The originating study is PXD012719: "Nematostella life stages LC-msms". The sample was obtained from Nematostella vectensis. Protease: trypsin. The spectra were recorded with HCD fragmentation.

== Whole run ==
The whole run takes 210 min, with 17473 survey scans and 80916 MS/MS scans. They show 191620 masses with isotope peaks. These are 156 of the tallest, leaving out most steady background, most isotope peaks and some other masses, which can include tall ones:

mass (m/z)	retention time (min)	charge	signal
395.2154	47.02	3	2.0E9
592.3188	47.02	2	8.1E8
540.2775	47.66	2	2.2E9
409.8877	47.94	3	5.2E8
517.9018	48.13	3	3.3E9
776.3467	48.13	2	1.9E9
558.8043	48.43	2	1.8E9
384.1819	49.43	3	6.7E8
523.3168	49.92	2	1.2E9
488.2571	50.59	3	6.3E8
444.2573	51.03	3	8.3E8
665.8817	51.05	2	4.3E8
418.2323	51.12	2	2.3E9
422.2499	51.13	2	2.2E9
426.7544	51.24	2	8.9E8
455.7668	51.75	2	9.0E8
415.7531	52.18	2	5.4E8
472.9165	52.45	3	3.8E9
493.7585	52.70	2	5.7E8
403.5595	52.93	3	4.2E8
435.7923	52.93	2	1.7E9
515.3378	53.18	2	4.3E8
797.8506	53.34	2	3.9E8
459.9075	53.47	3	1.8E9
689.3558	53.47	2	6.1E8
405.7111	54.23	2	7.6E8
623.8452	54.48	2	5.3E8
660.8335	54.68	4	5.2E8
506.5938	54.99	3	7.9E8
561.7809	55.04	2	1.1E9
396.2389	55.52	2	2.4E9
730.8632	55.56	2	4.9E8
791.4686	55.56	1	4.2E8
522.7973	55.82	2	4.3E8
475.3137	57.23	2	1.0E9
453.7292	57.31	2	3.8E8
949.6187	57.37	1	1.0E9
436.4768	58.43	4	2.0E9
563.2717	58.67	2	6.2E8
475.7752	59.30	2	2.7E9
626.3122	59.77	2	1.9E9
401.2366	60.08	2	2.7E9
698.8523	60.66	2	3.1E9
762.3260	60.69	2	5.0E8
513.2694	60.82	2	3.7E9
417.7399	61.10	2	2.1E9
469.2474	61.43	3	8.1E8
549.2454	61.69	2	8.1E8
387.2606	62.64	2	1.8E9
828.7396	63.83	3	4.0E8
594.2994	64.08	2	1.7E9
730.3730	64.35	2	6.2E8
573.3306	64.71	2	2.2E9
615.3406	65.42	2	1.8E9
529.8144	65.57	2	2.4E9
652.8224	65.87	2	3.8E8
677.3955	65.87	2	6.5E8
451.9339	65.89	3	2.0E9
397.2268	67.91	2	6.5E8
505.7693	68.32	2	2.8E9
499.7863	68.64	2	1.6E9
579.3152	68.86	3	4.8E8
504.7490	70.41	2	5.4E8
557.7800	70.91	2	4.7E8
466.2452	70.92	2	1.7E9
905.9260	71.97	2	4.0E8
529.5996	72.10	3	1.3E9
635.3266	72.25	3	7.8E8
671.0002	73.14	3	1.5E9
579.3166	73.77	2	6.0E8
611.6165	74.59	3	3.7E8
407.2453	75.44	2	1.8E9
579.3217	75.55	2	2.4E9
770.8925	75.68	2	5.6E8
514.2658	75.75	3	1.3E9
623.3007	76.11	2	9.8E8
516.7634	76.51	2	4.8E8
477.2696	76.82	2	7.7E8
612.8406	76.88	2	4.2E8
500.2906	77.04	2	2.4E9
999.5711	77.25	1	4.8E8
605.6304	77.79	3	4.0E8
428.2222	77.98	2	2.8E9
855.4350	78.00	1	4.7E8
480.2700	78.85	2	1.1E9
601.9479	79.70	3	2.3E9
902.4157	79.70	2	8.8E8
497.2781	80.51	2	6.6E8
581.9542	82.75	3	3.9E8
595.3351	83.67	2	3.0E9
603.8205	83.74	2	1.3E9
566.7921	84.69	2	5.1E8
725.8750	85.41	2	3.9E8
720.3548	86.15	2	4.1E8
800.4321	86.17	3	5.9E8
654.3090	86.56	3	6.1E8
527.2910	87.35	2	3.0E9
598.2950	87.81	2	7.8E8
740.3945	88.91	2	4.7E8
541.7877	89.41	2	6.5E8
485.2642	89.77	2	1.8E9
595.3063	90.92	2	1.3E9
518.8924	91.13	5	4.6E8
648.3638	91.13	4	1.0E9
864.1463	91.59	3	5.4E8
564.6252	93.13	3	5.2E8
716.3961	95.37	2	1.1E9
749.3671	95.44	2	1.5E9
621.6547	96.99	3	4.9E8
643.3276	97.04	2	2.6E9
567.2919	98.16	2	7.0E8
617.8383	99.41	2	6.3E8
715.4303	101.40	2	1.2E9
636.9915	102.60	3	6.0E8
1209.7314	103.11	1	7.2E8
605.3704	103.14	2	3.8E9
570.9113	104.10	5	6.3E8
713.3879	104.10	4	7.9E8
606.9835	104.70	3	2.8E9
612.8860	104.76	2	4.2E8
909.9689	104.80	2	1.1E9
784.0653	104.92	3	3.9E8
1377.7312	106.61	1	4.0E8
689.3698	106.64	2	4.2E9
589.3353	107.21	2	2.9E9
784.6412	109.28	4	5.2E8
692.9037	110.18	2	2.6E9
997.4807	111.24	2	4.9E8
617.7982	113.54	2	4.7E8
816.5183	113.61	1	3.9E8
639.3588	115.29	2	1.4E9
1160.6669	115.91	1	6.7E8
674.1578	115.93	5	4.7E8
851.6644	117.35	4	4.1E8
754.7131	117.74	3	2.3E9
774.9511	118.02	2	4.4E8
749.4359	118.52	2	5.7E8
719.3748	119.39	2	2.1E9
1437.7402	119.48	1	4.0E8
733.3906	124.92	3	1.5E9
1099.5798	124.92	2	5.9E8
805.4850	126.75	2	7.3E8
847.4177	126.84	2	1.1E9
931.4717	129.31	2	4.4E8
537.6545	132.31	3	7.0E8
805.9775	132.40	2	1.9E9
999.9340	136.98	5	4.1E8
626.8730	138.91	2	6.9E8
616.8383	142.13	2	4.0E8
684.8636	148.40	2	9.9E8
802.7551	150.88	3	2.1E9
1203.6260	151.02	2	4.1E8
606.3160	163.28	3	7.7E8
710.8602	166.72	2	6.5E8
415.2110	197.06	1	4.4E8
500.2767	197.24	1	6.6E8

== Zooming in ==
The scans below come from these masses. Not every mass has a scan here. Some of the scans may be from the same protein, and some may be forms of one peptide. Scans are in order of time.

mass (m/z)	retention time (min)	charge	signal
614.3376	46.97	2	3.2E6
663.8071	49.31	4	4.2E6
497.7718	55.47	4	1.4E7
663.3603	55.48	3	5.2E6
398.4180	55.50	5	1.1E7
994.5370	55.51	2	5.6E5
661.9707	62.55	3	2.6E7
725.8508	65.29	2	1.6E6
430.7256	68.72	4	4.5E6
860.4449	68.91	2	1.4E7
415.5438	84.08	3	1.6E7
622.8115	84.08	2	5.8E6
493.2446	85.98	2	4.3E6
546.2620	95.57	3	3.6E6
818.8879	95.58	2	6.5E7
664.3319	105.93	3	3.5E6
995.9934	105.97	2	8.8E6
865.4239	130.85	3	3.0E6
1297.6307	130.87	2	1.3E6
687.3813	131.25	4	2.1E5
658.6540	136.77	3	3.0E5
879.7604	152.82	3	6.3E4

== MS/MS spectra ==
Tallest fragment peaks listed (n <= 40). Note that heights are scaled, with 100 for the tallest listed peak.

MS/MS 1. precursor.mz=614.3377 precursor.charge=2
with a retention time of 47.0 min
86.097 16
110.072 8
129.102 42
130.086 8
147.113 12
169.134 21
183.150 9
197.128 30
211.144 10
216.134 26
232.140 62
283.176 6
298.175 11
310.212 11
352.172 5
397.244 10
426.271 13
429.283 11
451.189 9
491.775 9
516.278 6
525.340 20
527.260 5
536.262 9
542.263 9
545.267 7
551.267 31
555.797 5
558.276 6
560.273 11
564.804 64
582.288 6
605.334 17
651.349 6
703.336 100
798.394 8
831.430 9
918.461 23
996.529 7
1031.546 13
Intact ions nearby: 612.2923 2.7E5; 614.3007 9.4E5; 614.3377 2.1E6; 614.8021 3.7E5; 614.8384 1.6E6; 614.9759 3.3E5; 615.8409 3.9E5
Marked peaks:
- immonium L/I, 86.097
- immonium H, 110.072
- y1-H2O, 129.102
- y1-NH3, 130.086
- y1, 147.113
- y4, 429.283
- y9++, 491.775
- b5, 536.262
- prec-NH3++, 605.334
- b7, 798.394
Possible identities:
1. IMGPHYVPGKK with an M+1 precursor | medium, 65%
2. none of these | very low, 35%
From: Tr-type G domain-containing protein (NEMVEDRAFT_v1g162182, A7RSB9), if the peptide is right

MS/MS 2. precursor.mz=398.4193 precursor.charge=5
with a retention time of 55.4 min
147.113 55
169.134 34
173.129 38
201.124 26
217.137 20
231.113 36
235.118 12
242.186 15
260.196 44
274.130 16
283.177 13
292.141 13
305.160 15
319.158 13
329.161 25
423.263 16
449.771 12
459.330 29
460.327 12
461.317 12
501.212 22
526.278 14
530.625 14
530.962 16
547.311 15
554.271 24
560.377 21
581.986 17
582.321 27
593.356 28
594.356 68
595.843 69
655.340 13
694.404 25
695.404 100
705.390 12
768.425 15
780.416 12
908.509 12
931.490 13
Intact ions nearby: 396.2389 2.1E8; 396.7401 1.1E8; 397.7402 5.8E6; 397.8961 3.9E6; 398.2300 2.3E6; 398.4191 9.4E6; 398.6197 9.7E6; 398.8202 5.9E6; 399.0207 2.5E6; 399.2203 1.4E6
Marked peaks:
- y1, 147.113
- a2, 217.137
- y2-H2O, 242.186
- y2, 260.196
- internal PGK, 283.177
- internal GPH, 292.141
- y3, 423.263
- y13+++, 530.625
- y13+++ isotope, 530.962
- y9++, 547.311
- y15+++, 581.986
- y15+++ isotope, 582.321
- y10++, 595.843
- internal PGKKED, 655.340
- y6, 780.416
- y7, 908.509
Possible identities:
1. IMGPHYVPGKKEDLYLK | high, 99%
From: Tr-type G domain-containing protein (NEMVEDRAFT_v1g162182, A7RSB9)

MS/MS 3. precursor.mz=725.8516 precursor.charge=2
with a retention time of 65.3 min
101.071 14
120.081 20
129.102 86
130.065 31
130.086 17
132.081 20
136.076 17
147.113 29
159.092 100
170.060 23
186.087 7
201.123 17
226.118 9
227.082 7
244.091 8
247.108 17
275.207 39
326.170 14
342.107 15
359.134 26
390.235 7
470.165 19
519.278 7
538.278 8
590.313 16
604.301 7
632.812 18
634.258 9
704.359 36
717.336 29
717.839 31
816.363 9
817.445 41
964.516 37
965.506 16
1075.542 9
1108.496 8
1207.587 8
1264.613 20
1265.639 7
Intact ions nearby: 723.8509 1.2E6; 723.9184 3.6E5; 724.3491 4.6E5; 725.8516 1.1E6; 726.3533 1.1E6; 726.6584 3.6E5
Marked peaks:
- immonium Q, 101.071
- immonium F, 120.081
- y1-H2O, 129.102
- y1-NH3, 130.086
- y1, 147.113
- immonium W, 159.092
- internal NA, 186.087
- internal DQ, 244.091
- y2, 275.207
- b3, 359.134
- y3, 390.235
- b4-NH3, 470.165
- y4, 519.278
- y9-NH3++, 538.278
- y5, 590.313
- y10++, 604.301
- y11++, 632.812
- b5, 634.258
- y6, 704.359
- prec-NH3++, 717.336
- prec-NH3++ isotope, 717.839
- y7, 817.445
- y8, 964.516
- y9-NH3, 1075.542
- y10, 1207.587
- y11, 1264.613
Possible identities:
1. WGDQFINAEDKK | high, 99%
From: Tr-type G domain-containing protein (NEMVEDRAFT_v1g162182, A7RSB9)

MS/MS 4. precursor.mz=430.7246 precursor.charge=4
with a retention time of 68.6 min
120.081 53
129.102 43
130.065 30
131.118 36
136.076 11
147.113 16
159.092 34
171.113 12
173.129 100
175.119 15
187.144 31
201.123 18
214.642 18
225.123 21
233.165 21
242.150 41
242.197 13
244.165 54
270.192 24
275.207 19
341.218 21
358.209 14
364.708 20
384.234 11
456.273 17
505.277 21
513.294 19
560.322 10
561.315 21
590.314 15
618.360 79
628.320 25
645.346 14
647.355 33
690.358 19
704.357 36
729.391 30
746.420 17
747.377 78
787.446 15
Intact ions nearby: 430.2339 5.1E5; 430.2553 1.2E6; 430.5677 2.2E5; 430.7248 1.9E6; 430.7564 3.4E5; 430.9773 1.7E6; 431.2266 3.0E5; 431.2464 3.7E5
Relative to scan 3, the neutral mass is about 269.18 Da heavier. The peaks in common include scan 3's y1, y2, y5 and y6. Shifted by that mass: scan 3's b3 to 628.320 (b5 here).
Marked peaks:
- immonium F, 120.081
- y1-H2O, 129.102
- y1, 147.113
- immonium W, 159.092
- a2, 242.197
- b2, 270.192
- y2, 275.207
- b3, 456.273
- b4, 513.294
- y5, 590.314
- b5, 628.320
- y6, 704.357
Possible identities:
1. RLWGDQFINAEDKK | high, 99%
From: Tr-type G domain-containing protein (NEMVEDRAFT_v1g162182, A7RSB9)

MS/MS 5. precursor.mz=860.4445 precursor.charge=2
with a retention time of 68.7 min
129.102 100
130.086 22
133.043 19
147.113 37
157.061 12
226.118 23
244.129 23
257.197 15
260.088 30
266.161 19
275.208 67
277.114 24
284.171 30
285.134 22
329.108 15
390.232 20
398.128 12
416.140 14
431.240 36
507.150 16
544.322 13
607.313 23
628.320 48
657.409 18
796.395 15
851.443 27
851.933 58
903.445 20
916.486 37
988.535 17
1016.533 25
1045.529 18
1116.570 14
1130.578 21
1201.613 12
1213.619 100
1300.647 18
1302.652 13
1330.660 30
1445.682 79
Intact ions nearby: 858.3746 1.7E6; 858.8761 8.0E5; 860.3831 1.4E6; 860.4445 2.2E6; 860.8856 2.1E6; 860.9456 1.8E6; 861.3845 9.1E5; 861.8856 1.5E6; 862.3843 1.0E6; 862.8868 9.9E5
Same neutral mass as scan 4, at another charge and at about the same time. Recurring here: scan 4's b5, y1 and y2.
Marked peaks:
- y1-H2O, 129.102
- y1-NH3, 130.086
- y1, 147.113
- internal DK, 244.129
- y2-H2O, 257.197
- y2, 275.208
- y3, 390.232
- b5, 628.320
- prec-H2O++, 851.443
- prec-NH3++, 851.933
- b7, 903.445
- a8, 988.535
- b8, 1016.533
- b9, 1130.578
- b10, 1201.613
- a11, 1302.652
- b11, 1330.660
- b12, 1445.682
Possible identities:
1. RLWGDQFINAEDKK | high, 99%
From: Tr-type G domain-containing protein (NEMVEDRAFT_v1g162182, A7RSB9)

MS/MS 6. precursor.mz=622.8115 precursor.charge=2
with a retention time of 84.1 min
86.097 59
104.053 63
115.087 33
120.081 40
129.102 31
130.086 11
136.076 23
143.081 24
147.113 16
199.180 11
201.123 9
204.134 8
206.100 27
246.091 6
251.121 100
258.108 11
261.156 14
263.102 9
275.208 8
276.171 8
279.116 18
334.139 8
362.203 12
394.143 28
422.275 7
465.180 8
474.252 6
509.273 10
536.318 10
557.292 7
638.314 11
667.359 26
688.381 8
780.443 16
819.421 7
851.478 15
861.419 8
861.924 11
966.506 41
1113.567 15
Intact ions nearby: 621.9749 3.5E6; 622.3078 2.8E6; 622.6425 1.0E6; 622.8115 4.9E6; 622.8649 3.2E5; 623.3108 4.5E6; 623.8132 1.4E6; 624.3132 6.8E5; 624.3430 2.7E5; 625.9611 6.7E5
Marked peaks:
- immonium L/I, 86.097
- immonium M, 104.053
- immonium F, 120.081
- y1-H2O, 129.102
- y1-NH3, 130.086
- y1, 147.113
- internal MN, 246.091
- a2, 251.121
- internal FD, 263.102
- y2, 275.208
- internal FK, 276.171
- b2, 279.116
- internal FDA, 334.139
- b3, 394.143
- y3, 422.275
- b4, 465.180
- y4, 536.318
- y9++, 557.292
- y5, 667.359
- y6, 780.443
- y7, 851.478
- y8, 966.506
- y9, 1113.567
Possible identities:
1. MFDAIMNFKK | high, 99%
From: Tr-type G domain-containing protein (NEMVEDRAFT_v1g162182, A7RSB9)

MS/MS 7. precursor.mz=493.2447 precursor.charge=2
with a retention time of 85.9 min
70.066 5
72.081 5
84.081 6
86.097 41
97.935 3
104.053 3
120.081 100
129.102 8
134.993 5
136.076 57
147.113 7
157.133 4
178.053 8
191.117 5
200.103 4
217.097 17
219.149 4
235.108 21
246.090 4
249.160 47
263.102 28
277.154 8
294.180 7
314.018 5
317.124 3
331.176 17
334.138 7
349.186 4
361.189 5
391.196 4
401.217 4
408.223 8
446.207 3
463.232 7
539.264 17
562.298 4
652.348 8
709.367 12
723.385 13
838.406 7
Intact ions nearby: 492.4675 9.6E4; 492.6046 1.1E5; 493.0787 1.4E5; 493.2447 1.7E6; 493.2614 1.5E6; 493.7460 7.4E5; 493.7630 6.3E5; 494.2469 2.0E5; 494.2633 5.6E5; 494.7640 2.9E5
Marked peaks:
- immonium K-NH3, 84.081
- immonium L/I, 86.097
- immonium M, 104.053
- immonium F, 120.081
- y1-H2O, 129.102
- y1, 147.113
- a2, 235.108
- internal MN, 246.090
- b2, 263.102
- y2-NH3, 277.154
- y2, 294.180
- b3, 334.138
- y3-NH3, 391.196
- y3, 408.223
- y4, 539.264
- y5, 652.348
- y6, 723.385
- y7, 838.406
Possible identities:
1. FDAIMNFK | high, 99%
From: Tr-type G domain-containing protein (NEMVEDRAFT_v1g162182, A7RSB9)

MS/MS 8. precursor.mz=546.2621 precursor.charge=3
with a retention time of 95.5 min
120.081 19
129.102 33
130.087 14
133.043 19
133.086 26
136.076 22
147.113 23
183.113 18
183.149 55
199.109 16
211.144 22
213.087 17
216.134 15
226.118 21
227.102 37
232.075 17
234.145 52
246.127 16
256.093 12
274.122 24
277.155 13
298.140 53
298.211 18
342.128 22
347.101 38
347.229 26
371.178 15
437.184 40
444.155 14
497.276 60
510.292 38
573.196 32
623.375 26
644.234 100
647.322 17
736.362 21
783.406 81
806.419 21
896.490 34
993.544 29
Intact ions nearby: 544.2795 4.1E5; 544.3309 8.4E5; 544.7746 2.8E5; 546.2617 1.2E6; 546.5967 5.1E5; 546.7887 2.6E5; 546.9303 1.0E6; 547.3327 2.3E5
Marked peaks:
- y1-H2O, 129.102
- y1-NH3, 130.087
- immonium C(cam), 133.043
- immonium Y, 136.076
- y1, 147.113
- internal PL-CO, 183.149
- internal PE-CO, 199.109
- internal PL, 211.144
- internal DP, 213.087
- y2-H2O, 216.134
- internal PE, 227.102
- b2, 232.075
- y2, 234.145
- internal LC(cam)-CO, 246.127
- internal LC(cam), 274.122
- internal LY, 277.155
- internal PEA, 298.140
- internal DPE, 342.128
- b3, 347.101
- y3, 347.229
- internal C(cam)LY, 437.184
- b4, 444.155
- y8++, 497.276
- y4, 510.292
- b5, 573.196
- y5, 623.375
- b6, 644.234
- internal PLC(cam)LY, 647.322
- y6, 783.406
- y7, 896.490
- y8, 993.544
Possible identities:
1. AC(cam)DPEAPLC(cam)LYISK | high, 99%
From: Tr-type G domain-containing protein (NEMVEDRAFT_v1g162182, A7RSB9)

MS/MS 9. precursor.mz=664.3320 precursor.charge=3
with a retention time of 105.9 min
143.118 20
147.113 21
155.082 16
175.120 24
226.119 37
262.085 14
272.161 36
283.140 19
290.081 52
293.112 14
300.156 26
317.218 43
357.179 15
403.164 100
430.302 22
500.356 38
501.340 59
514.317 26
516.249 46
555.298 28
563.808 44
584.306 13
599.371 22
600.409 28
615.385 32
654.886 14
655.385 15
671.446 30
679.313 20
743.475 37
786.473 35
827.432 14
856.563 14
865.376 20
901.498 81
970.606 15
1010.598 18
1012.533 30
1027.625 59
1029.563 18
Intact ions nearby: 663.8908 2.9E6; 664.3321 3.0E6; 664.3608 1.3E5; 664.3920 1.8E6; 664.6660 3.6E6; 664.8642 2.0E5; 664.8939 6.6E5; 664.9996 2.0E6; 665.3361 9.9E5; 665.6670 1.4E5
Marked peaks:
- y1, 147.113
- internal GP, 155.082
- internal PQ, 226.119
- a2, 262.085
- internal GPQ, 283.140
- b2, 290.081
- internal YE, 293.112
- y3, 317.218
- internal DAVA, 357.179
- b3, 403.164
- y4, 430.302
- y5, 501.340
- b4, 516.249
- y11-NH3++, 555.298
- y11++, 563.808
- y6, 600.409
- y7, 671.446
- b5, 679.313
- y8, 786.473
- b7, 865.376
- y9, 901.498
- y10-NH3, 1012.533
- y10, 1029.563
Possible identities:
1. C(cam)ELLYEGPQDDAVALGIK | high, 99%
From: Tr-type G domain-containing protein (NEMVEDRAFT_v1g162182, A7RSB9)

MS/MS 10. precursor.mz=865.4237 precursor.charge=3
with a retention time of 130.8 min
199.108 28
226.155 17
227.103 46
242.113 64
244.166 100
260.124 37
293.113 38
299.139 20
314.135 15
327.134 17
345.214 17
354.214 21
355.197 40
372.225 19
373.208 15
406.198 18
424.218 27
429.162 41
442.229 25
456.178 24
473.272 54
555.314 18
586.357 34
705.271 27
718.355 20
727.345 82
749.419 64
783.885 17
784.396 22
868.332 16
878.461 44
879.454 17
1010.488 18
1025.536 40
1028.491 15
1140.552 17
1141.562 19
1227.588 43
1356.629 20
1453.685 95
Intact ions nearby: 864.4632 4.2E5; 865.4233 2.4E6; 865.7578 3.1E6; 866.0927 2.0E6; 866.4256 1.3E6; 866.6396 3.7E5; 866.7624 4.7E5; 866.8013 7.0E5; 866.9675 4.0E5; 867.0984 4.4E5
Marked peaks:
- internal PE-CO, 199.108
- y2-H2O, 226.155
- internal PE, 227.103
- b3-H2O, 242.113
- y2, 244.166
- b3, 260.124
- internal YE, 293.113
- internal YY-CO, 299.139
- internal PES, 314.135
- internal YY, 327.134
- a4, 345.214
- y3-H2O, 354.214
- b4-H2O, 355.197
- y3, 372.225
- b4, 373.208
- internal YEL, 406.198
- internal PESD, 429.162
- b5-H2O, 442.229
- internal YYE, 456.178
- y4, 473.272
- b6-H2O, 555.314
- y5, 586.357
- internal PESDFE, 705.271
- y12++, 727.345
- y6, 749.419
- y13++, 783.885
- y7, 878.461
- b9-H2O, 1010.488
- y8, 1025.536
- b9, 1028.491
- y9, 1140.552
- y9 isotope, 1141.562
- y10, 1227.588
- y11, 1356.629
- y12, 1453.685
Possible identities:
1. STAISLYYELPESDFEYITQPK | high, 99%
From: Tr-type G domain-containing protein (NEMVEDRAFT_v1g162182, A7RSB9)

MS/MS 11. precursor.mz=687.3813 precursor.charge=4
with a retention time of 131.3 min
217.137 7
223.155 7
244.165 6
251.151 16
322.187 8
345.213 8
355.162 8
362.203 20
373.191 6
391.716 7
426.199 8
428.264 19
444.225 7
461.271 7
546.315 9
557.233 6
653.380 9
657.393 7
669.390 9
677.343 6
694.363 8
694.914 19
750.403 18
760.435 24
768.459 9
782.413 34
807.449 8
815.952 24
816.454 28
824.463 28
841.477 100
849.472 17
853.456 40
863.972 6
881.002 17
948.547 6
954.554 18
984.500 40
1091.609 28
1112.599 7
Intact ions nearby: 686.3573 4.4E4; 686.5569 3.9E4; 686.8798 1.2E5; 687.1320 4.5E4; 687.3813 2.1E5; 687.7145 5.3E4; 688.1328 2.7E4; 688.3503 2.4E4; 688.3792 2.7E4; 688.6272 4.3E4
Marked peaks:
- internal IH-CO, 223.155
- internal IH, 251.151
- internal AIH, 322.187
- internal PAGE, 355.162
- y3, 362.203
- internal MLQ, 373.191
- b7++, 391.716
- internal PAGEA, 426.199
- b3, 428.264
- internal AMLQ, 444.225
- y4, 461.271
- y10++, 546.315
- b6, 653.380
- y6, 657.393
- y13++, 694.914
- y14++, 760.435
- b7, 782.413
- y15-NH3++, 815.952
- y15-NH3++ isotope, 816.454
- y15++, 824.463
- y8, 841.477
- b8, 853.456
- y16++, 881.002
- y9, 954.554
- b9, 984.500
- y10, 1091.609
Possible identities:
1. KWLPAGEAMLQMIAIHLPSPVVSQK with an M+2 precursor | high, 99%
From: Tr-type G domain-containing protein (NEMVEDRAFT_v1g162182, A7RSB9)

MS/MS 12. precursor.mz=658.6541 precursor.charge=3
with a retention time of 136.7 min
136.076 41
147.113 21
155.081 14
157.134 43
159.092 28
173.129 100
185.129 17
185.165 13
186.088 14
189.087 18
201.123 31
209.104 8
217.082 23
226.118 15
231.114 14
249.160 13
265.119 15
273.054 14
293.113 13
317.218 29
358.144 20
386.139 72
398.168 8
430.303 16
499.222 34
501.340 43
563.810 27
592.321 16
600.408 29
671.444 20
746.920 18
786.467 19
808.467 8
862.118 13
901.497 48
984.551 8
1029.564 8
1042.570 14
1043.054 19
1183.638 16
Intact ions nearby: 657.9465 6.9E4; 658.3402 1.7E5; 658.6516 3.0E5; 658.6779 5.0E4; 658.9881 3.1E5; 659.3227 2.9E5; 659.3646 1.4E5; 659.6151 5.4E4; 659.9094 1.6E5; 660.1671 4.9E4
Relative to scan 9, this peptide measures about 17.03 Da lighter. Shared peaks include scan 9's y4, y5, y6, y7, y8, y9, y10 and y11++. Shifted by that mass: that scan's b2 to 273.054, b3 to 386.139, b4 to 499.222.
Marked peaks:
- immonium Y, 136.076
- y1, 147.113
- internal GP, 155.081
- internal AL-CO, 157.134
- internal AL, 185.129
- internal PQ, 226.118
- internal YE-CO, 265.119
- b2, 273.054
- internal YE, 293.113
- y3, 317.218
- a3, 358.144
- b3, 386.139
- internal GPQD, 398.168
- y4, 430.303
- b4, 499.222
- y5, 501.340
- y11++, 563.810
- y12++, 592.321
- y6, 600.408
- y7, 671.444
- y8, 786.467
- y9, 901.497
- y10, 1029.564
- y12, 1183.638
Possible identities:
1. C(pyrocam)ELLYEGPQDDAVALGIK | medium, 75%
2. none of these | very low, 25%
From: Tr-type G domain-containing protein (NEMVEDRAFT_v1g162182, A7RSB9), if the peptide is right

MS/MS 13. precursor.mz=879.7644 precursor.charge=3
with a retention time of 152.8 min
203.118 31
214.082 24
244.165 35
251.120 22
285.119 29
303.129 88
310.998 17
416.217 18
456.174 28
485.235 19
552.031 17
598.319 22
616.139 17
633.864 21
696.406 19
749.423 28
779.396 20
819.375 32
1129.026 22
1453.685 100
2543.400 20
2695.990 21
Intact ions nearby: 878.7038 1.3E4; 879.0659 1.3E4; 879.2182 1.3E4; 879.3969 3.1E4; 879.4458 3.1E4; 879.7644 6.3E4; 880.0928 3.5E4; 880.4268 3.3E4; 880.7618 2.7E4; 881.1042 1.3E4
Marked peaks:
- b2-H2O, 214.082
- y2, 244.165
- b3-H2O, 285.119
- b3, 303.129
- b4, 416.217
- internal YYE, 456.174
- b5-H2O, 485.235
- b6-H2O, 598.319
- y6, 749.423
- b7, 779.396
- y12, 1453.685
Possible identities:
1. (carb)-STAISLYYELPESDFEYITQPK | low, 40%
2. none of these | low, 60%
From: Tr-type G domain-containing protein (NEMVEDRAFT_v1g162182, A7RSB9), if the peptide is right

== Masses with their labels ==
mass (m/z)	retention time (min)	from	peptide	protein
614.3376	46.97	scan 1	IMGPHYVPGKK with an M+1 precursor (uncertain)	Tr-type G domain-containing protein (A7RSB9), if the peptide is right
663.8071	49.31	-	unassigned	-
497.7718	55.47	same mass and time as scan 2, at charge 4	IMGPHYVPGKKEDLYLK	Tr-type G domain-containing protein (A7RSB9)
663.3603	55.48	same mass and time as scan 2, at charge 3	IMGPHYVPGKKEDLYLK	Tr-type G domain-containing protein (A7RSB9)
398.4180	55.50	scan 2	IMGPHYVPGKKEDLYLK	Tr-type G domain-containing protein (A7RSB9)
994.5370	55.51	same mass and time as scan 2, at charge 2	IMGPHYVPGKKEDLYLK	Tr-type G domain-containing protein (A7RSB9)
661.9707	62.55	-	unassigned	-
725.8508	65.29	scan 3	WGDQFINAEDKK	Tr-type G domain-containing protein (A7RSB9)
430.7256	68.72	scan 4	RLWGDQFINAEDKK	Tr-type G domain-containing protein (A7RSB9)
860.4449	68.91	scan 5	RLWGDQFINAEDKK	Tr-type G domain-containing protein (A7RSB9)
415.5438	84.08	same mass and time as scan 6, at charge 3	MFDAIMNFKK	Tr-type G domain-containing protein (A7RSB9)
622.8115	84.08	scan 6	MFDAIMNFKK	Tr-type G domain-containing protein (A7RSB9)
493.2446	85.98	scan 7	FDAIMNFK	Tr-type G domain-containing protein (A7RSB9)
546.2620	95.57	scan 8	AC(cam)DPEAPLC(cam)LYISK	Tr-type G domain-containing protein (A7RSB9)
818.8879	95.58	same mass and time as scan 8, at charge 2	AC(cam)DPEAPLC(cam)LYISK	Tr-type G domain-containing protein (A7RSB9)
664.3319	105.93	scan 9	C(cam)ELLYEGPQDDAVALGIK	Tr-type G domain-containing protein (A7RSB9)
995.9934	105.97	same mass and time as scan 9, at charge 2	C(cam)ELLYEGPQDDAVALGIK	Tr-type G domain-containing protein (A7RSB9)
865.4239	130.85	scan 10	STAISLYYELPESDFEYITQPK	Tr-type G domain-containing protein (A7RSB9)
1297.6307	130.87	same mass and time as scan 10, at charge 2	STAISLYYELPESDFEYITQPK	Tr-type G domain-containing protein (A7RSB9)
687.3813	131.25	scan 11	KWLPAGEAMLQMIAIHLPSPVVSQK with an M+2 precursor	Tr-type G domain-containing protein (A7RSB9)
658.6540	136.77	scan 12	C(pyrocam)ELLYEGPQDDAVALGIK (uncertain)	Tr-type G domain-containing protein (A7RSB9), if the peptide is right
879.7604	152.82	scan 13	(carb)-STAISLYYELPESDFEYITQPK (only a guess)	Tr-type G domain-containing protein (A7RSB9), if the peptide is right

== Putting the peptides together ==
- Scans 2, 3, 4, 5, 6, 7, 8, 9, 10 and 11: 9 peptides of Tr-type G domain-containing protein (NEMVEDRAFT_v1g162182, A7RSB9). These scans cover residues 60-81, 235-248, 272-281, 314-338, 341-372 and 401-417 of its 831 residues. Scans 1, 12 and 13 may belong here too.